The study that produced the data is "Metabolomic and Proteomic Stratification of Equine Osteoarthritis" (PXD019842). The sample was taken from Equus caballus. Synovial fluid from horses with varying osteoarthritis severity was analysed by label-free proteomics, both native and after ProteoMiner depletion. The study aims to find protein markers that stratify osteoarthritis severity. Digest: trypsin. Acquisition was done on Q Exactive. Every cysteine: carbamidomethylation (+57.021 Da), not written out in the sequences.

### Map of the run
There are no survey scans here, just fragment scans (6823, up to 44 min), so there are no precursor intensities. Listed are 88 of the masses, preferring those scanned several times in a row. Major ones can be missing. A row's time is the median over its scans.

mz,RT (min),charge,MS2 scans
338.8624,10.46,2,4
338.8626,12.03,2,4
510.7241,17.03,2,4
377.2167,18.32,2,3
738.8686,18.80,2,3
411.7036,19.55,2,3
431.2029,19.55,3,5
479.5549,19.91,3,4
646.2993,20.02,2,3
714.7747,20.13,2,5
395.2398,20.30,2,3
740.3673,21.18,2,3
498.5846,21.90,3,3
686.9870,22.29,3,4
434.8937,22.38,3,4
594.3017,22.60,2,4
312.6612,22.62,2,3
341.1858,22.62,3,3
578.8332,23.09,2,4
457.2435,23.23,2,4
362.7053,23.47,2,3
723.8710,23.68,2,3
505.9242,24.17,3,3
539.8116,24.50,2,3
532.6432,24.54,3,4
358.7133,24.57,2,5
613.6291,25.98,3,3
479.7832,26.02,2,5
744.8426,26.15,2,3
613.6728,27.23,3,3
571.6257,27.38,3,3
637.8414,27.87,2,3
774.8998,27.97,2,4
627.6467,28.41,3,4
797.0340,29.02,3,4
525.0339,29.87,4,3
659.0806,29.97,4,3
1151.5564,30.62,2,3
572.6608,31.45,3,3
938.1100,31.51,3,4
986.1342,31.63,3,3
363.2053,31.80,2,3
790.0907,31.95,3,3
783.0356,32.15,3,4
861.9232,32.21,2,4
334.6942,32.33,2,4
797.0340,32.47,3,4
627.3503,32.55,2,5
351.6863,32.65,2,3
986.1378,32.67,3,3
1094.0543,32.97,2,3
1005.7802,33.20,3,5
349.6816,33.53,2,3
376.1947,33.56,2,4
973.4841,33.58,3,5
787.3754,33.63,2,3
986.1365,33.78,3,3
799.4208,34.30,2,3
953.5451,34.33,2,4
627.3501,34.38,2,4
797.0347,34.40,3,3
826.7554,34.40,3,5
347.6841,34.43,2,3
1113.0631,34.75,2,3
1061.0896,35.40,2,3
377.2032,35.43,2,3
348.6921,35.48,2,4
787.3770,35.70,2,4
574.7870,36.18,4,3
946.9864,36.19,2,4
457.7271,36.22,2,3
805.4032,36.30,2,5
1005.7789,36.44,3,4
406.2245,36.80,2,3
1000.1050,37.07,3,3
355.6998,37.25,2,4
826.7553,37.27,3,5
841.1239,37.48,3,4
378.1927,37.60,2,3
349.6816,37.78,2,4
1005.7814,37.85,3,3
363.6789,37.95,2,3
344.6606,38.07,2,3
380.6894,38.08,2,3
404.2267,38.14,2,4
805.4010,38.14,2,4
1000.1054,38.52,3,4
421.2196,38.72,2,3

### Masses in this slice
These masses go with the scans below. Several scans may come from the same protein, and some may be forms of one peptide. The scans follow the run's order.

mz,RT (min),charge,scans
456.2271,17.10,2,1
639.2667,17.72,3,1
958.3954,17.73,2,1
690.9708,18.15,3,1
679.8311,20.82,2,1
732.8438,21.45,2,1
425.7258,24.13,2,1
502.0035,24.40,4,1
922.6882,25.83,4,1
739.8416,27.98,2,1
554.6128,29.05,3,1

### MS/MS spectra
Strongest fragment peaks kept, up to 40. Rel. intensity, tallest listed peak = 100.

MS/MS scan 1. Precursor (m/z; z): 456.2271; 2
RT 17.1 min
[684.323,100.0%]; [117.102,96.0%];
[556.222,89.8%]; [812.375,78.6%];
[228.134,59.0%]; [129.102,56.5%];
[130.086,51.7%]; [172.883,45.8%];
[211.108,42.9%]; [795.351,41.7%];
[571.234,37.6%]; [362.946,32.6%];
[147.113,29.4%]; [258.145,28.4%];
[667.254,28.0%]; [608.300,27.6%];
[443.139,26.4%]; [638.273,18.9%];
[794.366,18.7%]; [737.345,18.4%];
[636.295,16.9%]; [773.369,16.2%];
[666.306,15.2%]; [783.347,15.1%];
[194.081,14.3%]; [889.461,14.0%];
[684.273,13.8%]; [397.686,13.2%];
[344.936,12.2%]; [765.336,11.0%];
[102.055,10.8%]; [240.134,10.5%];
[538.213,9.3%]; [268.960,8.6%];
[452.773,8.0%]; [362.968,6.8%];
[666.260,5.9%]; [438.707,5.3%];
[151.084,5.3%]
Peaks accounted for: 147.113 is y1, 571.234 is y5, 684.323 is y6, 812.375 is y7, 228.134 is b2, 636.295 is b6, 765.336 is b7, 129.102 is y1-H2O, 130.086 is y1-NH3, 258.145 is y2-H2O, 666.306 is y6-H2O, 794.366 is y7-H2O, 795.351 is y7-NH3, 397.686 is y7-H2O²⁺, 211.108 is b2-NH3, 608.300 is a6, 737.345 is a7, 102.055 is E immonium
First choice: VQLSGEEK, carrying a sodium ion in place of a proton (+21.982 Da) at an undetermined site 0.90
Protein: Hemoglobin subunit beta (HBB, P02062) (or a close relative)

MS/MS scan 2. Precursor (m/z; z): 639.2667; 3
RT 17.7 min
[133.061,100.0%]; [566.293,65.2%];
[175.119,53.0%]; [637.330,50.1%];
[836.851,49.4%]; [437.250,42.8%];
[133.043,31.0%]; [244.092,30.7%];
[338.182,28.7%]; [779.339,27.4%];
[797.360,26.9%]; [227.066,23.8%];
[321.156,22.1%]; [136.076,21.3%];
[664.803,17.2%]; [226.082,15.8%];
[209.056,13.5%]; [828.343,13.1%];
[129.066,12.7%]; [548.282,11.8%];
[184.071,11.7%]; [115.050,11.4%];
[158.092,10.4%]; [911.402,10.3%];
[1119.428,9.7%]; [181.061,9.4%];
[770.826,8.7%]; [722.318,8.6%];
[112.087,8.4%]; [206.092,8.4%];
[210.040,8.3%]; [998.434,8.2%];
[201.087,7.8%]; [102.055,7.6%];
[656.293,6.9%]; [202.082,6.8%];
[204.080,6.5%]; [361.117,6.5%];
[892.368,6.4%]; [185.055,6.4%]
Peaks accounted for: 175.119 is y1, 338.182 is y2, 437.250 is y3, 566.293 is y4, 637.330 is y5, 797.360 is y6, 911.402 is y7, 998.434 is y8, 664.803 is y11²⁺, 722.318 is y12²⁺, 779.339 is y13²⁺, 836.851 is y14²⁺, 244.092 is b2, 1119.428 is b10, 158.092 is y1-NH3, 321.156 is y2-NH3, 548.282 is y4-H2O, 656.293 is y11-NH3²⁺, 770.826 is y13-NH3²⁺, 828.343 is y14-NH3²⁺, 892.368 is y15-NH3²⁺, 226.082 is b2-H2O, 227.066 is b2-NH3, 184.071 is internal SN-H2O, 201.087 is internal AE, 202.082 is internal SN, 361.117 is internal CAE, 102.055 is E immonium, 112.087 is R-NH3 immonium, 133.043 is C(cam) immonium, 136.076 is Y immonium
First choice: DQDNDRSSSNCAEVYR 0.99
Protein: Fibrinogen C-terminal domain-containing protein (A0A3Q2GS38)

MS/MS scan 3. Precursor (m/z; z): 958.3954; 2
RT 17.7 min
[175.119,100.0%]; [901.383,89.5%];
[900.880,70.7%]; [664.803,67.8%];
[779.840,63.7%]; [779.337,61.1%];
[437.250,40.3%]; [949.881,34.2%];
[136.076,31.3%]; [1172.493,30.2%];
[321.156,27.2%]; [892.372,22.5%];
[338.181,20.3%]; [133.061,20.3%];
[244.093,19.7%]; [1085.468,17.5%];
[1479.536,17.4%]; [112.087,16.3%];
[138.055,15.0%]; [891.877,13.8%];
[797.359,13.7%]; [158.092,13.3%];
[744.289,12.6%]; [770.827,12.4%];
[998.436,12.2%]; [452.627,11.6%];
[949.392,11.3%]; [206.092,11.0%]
Same neutral mass as scan 2, at another charge and at about the same time. Recurring here: that scan's b2, y1, y2, y3, y6, y8, y11²⁺ and y13²⁺.
Peaks accounted for: 175.119 is y1, 338.181 is y2, 437.250 is y3, 797.359 is y6, 998.436 is y8, 1085.468 is y9, 1172.493 is y10, 664.803 is y11²⁺, 779.337 is y13²⁺, 900.880 is y15²⁺, 244.093 is b2, 744.289 is b6, 1479.536 is b13, 158.092 is y1-NH3, 321.156 is y2-NH3, 770.827 is y13-NH3²⁺, 891.877 is y15-H2O²⁺, 892.372 is y15-NH3²⁺, 949.392 is p-H2O²⁺, 949.881 is p-NH3²⁺, 112.087 is R-NH3 immonium, 136.076 is Y immonium, 779.840 is y13²⁺ 13C, 901.383 is y15²⁺ 13C
First choice: DQDNDRSSSNCAEVYR 0.99
Protein: Fibrinogen C-terminal domain-containing protein (A0A3Q2GS38)

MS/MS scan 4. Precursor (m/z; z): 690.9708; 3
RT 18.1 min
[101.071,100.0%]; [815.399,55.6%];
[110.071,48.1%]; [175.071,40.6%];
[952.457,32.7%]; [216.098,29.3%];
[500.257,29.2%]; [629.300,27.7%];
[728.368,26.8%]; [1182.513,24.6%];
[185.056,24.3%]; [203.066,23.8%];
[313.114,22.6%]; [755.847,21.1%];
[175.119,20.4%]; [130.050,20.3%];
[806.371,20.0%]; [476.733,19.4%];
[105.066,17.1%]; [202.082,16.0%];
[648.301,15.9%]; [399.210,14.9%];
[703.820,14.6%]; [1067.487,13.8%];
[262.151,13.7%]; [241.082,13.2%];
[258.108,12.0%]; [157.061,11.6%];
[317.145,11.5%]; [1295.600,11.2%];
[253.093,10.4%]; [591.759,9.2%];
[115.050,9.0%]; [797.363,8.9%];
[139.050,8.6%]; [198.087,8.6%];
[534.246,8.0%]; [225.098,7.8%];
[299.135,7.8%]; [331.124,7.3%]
Peaks accounted for: 175.119 is y1, 262.151 is y2, 399.210 is y3, 500.257 is y4, 629.300 is y5, 728.368 is y6, 815.399 is y7, 952.457 is y8, 476.733 is y8²⁺, 1067.487 is y9, 534.246 is y9²⁺, 1182.513 is y10, 591.759 is y10²⁺, 1295.600 is y11, 648.301 is y11²⁺, 755.847 is y13²⁺, 806.371 is y14²⁺, 203.066 is b2, 331.124 is b3, 703.820 is y12-NH3²⁺, 797.363 is y14-H2O²⁺, 185.056 is b2-H2O, 313.114 is b3-H2O, 175.071 is a2, 198.087 is internal SQ-H2O, 216.098 is internal SQ, 225.098 is internal HS, 253.093 is internal DH, 258.108 is internal QE, 299.135 is internal TSQ-H2O, 317.145 is internal TSQ, 101.071 is Q immonium, 110.071 is H immonium
First choice: DSQETSQLDDHSVETHSR 0.99
Protein: Secreted phosphoprotein 1 (SPP1, F7AYC1)

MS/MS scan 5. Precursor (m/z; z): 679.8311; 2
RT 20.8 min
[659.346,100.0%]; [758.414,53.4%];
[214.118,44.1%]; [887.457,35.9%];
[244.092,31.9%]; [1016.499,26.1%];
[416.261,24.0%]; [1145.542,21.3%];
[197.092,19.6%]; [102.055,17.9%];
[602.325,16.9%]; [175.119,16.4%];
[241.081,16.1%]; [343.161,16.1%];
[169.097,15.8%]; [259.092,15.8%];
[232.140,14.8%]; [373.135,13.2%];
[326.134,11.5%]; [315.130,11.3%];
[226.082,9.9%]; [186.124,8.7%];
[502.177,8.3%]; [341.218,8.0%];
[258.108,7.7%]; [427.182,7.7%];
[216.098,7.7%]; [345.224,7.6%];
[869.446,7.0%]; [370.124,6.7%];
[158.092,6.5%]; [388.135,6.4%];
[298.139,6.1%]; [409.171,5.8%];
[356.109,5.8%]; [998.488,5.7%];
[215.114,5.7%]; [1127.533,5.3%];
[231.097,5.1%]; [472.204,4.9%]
Peaks accounted for: 175.119 is y1, 232.140 is y2, 345.224 is y3, 416.261 is y4, 602.325 is y6, 659.346 is y7, 758.414 is y8, 887.457 is y9, 1016.499 is y10, 1145.542 is y11, 214.118 is b2, 343.161 is b3, 472.204 is b4, 158.092 is y1-NH3, 215.114 is y2-NH3, 869.446 is y9-H2O, 998.488 is y10-H2O, 197.092 is b2-NH3, 326.134 is b3-NH3, 186.124 is a2, 216.098 is internal NE-CO, 226.082 is internal NE-H2O, 231.097 is internal EE-CO, 241.081 is internal EE-H2O, 244.092 is internal NE, 258.108 is internal GEA, 259.092 is internal EE, 315.130 is internal GGEA, 370.124 is internal EEE-H2O, 373.135 is internal NEE, 388.135 is internal EEE, 502.177 is internal NEEE, 102.055 is E immonium
First choice: VNEEEVGGEALGR 0.99
Protein: Hemoglobin subunit beta (HBB, P02062) (or a close relative)

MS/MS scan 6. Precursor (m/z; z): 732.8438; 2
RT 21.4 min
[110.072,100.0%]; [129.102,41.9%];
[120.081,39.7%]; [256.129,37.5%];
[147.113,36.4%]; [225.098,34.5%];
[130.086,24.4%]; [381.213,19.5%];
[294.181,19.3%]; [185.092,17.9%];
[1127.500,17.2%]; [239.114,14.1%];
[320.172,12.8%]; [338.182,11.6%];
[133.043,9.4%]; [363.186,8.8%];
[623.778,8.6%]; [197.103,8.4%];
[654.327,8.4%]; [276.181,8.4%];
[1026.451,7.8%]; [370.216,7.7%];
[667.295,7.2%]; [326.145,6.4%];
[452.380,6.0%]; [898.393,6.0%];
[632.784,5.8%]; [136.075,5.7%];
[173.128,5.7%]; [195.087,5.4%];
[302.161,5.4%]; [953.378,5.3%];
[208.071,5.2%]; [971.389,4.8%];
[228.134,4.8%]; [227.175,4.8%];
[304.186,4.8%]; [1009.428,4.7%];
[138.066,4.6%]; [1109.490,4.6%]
Peaks accounted for: 147.113 is y1, 294.181 is y2, 381.213 is y3, 654.327 is y5, 898.393 is y7, 1026.451 is y8, 1127.500 is y9, 632.784 is y10²⁺, 338.182 is b3, 971.389 is b8, 129.102 is y1-H2O, 130.086 is y1-NH3, 1009.428 is y8-NH3, 1109.490 is y9-H2O, 623.778 is y10-H2O²⁺, 667.295 is y11-H2O²⁺, 320.172 is b3-H2O, 953.378 is b8-H2O, 173.128 is a2, 197.103 is internal SH-CO, 225.098 is internal SH, 239.114 is internal HT, 326.145 is internal SHT, 110.072 is H immonium, 120.081 is F immonium, 133.043 is C(cam) immonium
First choice: ISHTQEDCLSFK 0.99
Protein: a variant or close relative of Complement C3 (C3, A0A9L0RG95)

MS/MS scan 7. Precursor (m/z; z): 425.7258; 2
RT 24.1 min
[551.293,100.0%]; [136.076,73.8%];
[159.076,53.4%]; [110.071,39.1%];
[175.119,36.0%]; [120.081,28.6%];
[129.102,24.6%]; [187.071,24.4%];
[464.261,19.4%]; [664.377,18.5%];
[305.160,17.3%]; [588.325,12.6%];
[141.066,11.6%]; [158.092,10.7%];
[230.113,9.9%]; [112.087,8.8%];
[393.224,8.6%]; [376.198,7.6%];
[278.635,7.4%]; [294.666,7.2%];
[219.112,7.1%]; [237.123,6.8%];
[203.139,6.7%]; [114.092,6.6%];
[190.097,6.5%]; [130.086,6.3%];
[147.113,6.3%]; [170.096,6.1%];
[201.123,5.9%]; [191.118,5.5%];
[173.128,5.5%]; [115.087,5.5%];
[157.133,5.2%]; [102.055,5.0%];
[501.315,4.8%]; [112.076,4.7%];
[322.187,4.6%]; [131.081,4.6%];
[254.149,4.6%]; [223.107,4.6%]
Peaks accounted for: 175.119 is y1, 322.187 is y2, 393.224 is y3, 464.261 is y4, 551.293 is y5, 664.377 is y6, 187.071 is b2, 158.092 is y1-NH3, 305.160 is y2-NH3, 376.198 is y3-NH3, 159.076 is a2, 173.128 is internal IS-CO, 191.118 is internal AF-CO, 201.123 is internal IS, 219.112 is internal AF, 230.113 is internal SAA, 112.087 is R-NH3 immonium, 120.081 is F immonium
First choice: DAISAAFR 0.99
Protein: Lumican (LUM, A0A9L0T021)

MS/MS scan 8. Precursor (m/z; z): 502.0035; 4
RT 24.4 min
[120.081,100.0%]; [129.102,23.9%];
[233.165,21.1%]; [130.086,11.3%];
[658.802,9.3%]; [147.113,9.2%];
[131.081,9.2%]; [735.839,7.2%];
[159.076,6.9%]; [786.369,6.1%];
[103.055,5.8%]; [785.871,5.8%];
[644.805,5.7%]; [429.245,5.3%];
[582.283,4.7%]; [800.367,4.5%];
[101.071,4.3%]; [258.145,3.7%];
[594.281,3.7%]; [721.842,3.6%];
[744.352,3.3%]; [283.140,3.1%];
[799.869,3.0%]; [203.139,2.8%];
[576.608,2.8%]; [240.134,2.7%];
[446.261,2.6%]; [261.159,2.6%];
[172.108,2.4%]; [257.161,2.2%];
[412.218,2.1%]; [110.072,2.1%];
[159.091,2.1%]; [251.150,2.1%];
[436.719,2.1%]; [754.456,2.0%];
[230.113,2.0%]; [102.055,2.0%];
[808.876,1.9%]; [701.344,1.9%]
Peaks accounted for: 147.113 is y1, 429.245 is y4, 582.283 is y15³⁺, 261.159 is b2, 129.102 is y1-H2O, 130.086 is y1-NH3, 257.161 is y2-H2O, 258.145 is y2-NH3, 412.218 is y4-NH3, 233.165 is a2, 131.081 is internal SA-CO, 159.076 is internal SA, 230.113 is internal SAA, 283.140 is internal PGQ, 101.071 is Q immonium, 102.055 is E immonium, 120.081 is F immonium, 159.091 is W immonium
First choice: FLSAATDRNRWEEPGQK 0.60 or anything else 0.40
Protein: Complement C3 (C3, A0A9L0RG95), if the peptide is right

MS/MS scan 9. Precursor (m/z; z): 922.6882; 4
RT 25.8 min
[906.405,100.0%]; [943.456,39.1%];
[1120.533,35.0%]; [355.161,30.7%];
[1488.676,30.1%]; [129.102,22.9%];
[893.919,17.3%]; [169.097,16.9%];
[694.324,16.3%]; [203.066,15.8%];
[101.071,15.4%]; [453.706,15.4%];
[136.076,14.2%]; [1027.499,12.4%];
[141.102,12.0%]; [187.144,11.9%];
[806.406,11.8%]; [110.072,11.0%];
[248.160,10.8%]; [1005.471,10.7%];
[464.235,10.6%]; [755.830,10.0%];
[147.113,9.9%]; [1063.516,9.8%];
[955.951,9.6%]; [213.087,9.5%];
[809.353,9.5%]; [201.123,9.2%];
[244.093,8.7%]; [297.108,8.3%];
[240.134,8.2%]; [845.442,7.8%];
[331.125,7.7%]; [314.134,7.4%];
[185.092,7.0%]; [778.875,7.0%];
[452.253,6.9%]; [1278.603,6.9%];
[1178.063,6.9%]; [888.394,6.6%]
Peaks accounted for: 147.113 is y1, 248.160 is y2, 464.235 is y4, 694.324 is y6, 809.353 is y7, 906.405 is y8, 453.706 is y8²⁺, 1005.471 is y9, 806.406 is b7, 893.919 is b16²⁺, 943.456 is b17²⁺, 1027.499 is b19²⁺, 1120.533 is b21²⁺, 129.102 is y1-H2O, 888.394 is y8-H2O, 187.144 is a2, 141.102 is internal PA-CO, 169.097 is internal PA, 185.092 is internal DP-CO, 201.123 is internal LS, 203.066 is internal SD, 213.087 is internal DP, 240.134 is internal PAA, 244.093 is internal DQ, 314.134 is internal PDT, 331.125 is internal SDQ, 355.161 is internal PAAD, 101.071 is Q immonium, 110.072 is H immonium
First choice: TLDPEHLGQN[Ammonia-loss]GVQREEVPAADLSDQVPDTESETK 0.20 or TLDPEHLGQ[Ammonia-loss]NGVQREEVPAADLSDQVPDTESETK 0.10 or TLDPEHLGQNGVQ[Ammonia-loss]REEVPAADLSDQVPDTESETK 0.10 or anything else 0.60
The fragments leave the site open.
Protein: Complement C3 (C3, A0A9L0RG95), if the peptide is right

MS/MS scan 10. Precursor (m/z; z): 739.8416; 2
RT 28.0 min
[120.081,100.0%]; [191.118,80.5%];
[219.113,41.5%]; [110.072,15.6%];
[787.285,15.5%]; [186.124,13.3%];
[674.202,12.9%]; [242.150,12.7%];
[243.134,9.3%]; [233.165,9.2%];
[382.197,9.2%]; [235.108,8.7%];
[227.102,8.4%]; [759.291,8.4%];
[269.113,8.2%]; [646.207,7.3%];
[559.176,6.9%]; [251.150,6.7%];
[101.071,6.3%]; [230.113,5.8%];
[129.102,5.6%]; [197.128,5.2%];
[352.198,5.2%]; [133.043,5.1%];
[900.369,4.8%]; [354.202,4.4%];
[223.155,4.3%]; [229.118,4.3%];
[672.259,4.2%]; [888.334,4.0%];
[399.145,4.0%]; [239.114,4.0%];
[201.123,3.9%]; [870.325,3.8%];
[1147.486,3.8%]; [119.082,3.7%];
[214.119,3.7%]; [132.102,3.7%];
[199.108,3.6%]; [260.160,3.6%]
Peaks accounted for: 132.102 is y1, 260.160 is y2, 1147.486 is y9, 219.113 is b2, 242.150 is y2-H2O, 243.134 is y2-NH3, 191.118 is a2, 201.123 is internal LD-CO, 223.155 is internal HI-CO, 229.118 is internal LD, 230.113 is internal TQ, 239.114 is internal TH, 251.150 is internal HI, 352.198 is internal THI, 399.145 is internal CTH, 559.176 is internal CCTH, 101.071 is Q immonium, 110.072 is H immonium, 120.081 is F immonium, 133.043 is C(cam) immonium
First choice: AFLDCCTHITQL 0.60 or anything else 0.40
Protein: Complement C3 (C3, A0A9L0RG95), if the peptide is right

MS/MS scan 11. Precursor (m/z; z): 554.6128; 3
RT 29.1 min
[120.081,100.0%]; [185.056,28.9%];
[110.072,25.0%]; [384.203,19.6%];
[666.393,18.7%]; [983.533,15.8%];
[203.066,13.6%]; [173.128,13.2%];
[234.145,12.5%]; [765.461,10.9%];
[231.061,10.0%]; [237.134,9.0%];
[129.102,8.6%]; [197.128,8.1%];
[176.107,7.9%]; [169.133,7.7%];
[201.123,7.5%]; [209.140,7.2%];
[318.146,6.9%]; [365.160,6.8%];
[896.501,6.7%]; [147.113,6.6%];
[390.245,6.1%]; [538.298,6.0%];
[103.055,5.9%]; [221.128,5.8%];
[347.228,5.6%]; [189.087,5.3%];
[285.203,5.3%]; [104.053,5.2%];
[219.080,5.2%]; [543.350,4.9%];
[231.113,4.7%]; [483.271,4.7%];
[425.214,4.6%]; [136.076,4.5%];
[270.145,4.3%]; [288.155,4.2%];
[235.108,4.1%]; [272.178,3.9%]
Peaks accounted for: 147.113 is y1, 390.245 is y3, 666.393 is y5, 765.461 is y6, 896.501 is y7, 983.533 is y8, 231.061 is b2, 129.102 is y1-H2O, 285.203 is y2-H2O, 203.066 is a2, 173.128 is internal SL-CO, 189.087 is internal TS, 201.123 is internal SL, 219.080 is internal SM, 270.145 is internal SLS-H2O, 288.155 is internal SLS, 318.146 is internal SMV, 104.053 is M immonium, 120.081 is F immonium, 136.076 is Y immonium
First choice: DDFTSLSMVLYSRK 0.99
Protein: Vitamin D-binding protein (GC, F6T0P6)
Likely co-fragmented peptide: FVHVPDTFDGHFDGVPVISK, charge 4, m/z 554.03; its peaks: 234.145 is y2, 347.228 is y3, 384.203 is b3, 483.271 is b4, 543.350 is y5

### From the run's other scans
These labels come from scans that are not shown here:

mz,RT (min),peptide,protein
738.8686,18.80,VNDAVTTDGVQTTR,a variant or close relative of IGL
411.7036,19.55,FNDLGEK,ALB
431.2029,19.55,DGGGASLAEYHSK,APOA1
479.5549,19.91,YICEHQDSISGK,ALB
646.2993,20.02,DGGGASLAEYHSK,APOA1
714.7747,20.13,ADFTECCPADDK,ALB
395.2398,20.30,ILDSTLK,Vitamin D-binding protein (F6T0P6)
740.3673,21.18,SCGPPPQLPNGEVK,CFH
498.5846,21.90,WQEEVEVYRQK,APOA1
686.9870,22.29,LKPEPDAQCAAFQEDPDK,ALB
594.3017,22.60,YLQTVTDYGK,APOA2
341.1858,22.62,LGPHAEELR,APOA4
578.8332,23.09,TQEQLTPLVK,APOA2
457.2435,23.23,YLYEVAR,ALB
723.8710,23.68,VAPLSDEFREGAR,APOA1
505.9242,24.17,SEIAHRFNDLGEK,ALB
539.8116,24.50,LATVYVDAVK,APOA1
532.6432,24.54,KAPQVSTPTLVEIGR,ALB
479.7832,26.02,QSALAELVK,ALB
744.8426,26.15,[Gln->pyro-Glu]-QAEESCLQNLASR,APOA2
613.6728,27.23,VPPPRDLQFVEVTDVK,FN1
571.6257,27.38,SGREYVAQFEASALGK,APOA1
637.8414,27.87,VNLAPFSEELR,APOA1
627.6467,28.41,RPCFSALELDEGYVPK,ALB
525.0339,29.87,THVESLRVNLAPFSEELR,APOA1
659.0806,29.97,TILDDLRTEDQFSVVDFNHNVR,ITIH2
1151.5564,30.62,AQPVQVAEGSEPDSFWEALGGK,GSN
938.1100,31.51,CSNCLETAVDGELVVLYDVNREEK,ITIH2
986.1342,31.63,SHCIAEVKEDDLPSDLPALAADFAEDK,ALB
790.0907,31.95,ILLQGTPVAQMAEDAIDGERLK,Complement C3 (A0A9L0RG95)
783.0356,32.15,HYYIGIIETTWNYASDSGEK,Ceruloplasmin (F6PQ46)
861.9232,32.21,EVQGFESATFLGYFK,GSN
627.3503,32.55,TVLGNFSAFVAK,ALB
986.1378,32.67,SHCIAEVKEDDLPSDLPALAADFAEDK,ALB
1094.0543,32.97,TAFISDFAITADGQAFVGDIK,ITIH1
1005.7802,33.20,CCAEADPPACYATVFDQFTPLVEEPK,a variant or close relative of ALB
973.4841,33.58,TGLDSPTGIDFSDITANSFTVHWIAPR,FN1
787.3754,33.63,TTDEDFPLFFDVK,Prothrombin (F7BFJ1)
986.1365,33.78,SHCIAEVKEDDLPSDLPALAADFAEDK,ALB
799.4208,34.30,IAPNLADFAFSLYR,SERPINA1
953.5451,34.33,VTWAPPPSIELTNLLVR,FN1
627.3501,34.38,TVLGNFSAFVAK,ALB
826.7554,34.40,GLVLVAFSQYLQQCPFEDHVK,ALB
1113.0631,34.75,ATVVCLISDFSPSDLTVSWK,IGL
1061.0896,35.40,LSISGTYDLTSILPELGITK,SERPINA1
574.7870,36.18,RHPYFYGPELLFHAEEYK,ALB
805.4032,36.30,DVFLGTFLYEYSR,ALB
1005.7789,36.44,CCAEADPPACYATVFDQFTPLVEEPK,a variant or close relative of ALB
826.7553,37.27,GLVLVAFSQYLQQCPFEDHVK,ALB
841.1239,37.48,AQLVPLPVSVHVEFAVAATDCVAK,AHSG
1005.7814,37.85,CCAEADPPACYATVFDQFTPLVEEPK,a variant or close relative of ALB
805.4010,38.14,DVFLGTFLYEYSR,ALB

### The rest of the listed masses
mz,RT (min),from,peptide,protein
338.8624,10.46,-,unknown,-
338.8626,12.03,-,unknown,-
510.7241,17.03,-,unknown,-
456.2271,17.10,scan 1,VQLSGEEK with a sodium ion in place of a proton (+21.982 Da); the site is not settled,HBB (or a close relative)
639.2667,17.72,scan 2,DQDNDRSSSNCAEVYR,Fibrinogen C-terminal domain-containing protein (A0A3Q2GS38)
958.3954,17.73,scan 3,DQDNDRSSSNCAEVYR,Fibrinogen C-terminal domain-containing protein (A0A3Q2GS38)
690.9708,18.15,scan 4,DSQETSQLDDHSVETHSR,SPP1
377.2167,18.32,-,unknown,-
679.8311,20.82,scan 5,VNEEEVGGEALGR,HBB (or a close relative)
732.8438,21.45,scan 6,ISHTQEDCLSFK,a variant or close relative of Complement C3 (A0A9L0RG95)
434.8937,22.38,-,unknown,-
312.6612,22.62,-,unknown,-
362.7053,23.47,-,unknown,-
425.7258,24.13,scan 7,DAISAAFR,LUM
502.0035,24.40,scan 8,FLSAATDRNRWEEPGQK (uncertain),"Complement C3 (A0A9L0RG95), if the peptide is right"
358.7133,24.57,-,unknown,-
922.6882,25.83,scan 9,TLDPEHLGQN[Ammonia-loss]GVQREEVPAADLSDQVPDTESETK (only a guess),"Complement C3 (A0A9L0RG95), if the peptide is right"
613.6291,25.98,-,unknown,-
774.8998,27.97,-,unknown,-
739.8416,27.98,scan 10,AFLDCCTHITQL (uncertain),"Complement C3 (A0A9L0RG95), if the peptide is right"
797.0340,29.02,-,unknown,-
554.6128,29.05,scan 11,DDFTSLSMVLYSRK,Vitamin D-binding protein (F6T0P6)
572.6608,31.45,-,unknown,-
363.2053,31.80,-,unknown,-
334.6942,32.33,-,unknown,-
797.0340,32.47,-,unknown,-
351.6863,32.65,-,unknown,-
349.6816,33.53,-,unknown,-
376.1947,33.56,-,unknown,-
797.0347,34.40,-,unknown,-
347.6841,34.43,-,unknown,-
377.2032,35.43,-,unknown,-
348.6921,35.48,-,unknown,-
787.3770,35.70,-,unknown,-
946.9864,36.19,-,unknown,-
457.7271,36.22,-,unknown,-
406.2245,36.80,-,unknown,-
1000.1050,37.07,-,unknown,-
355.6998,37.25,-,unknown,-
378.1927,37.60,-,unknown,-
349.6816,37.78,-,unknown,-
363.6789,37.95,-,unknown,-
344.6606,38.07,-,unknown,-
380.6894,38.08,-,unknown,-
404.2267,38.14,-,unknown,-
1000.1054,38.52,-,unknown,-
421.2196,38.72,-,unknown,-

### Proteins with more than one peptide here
- Scans 1 and 5: 2 peptides of Hemoglobin subunit beta (HBB, P02062). These scans cover residues 1-8 and 18-30 of its 146 residues.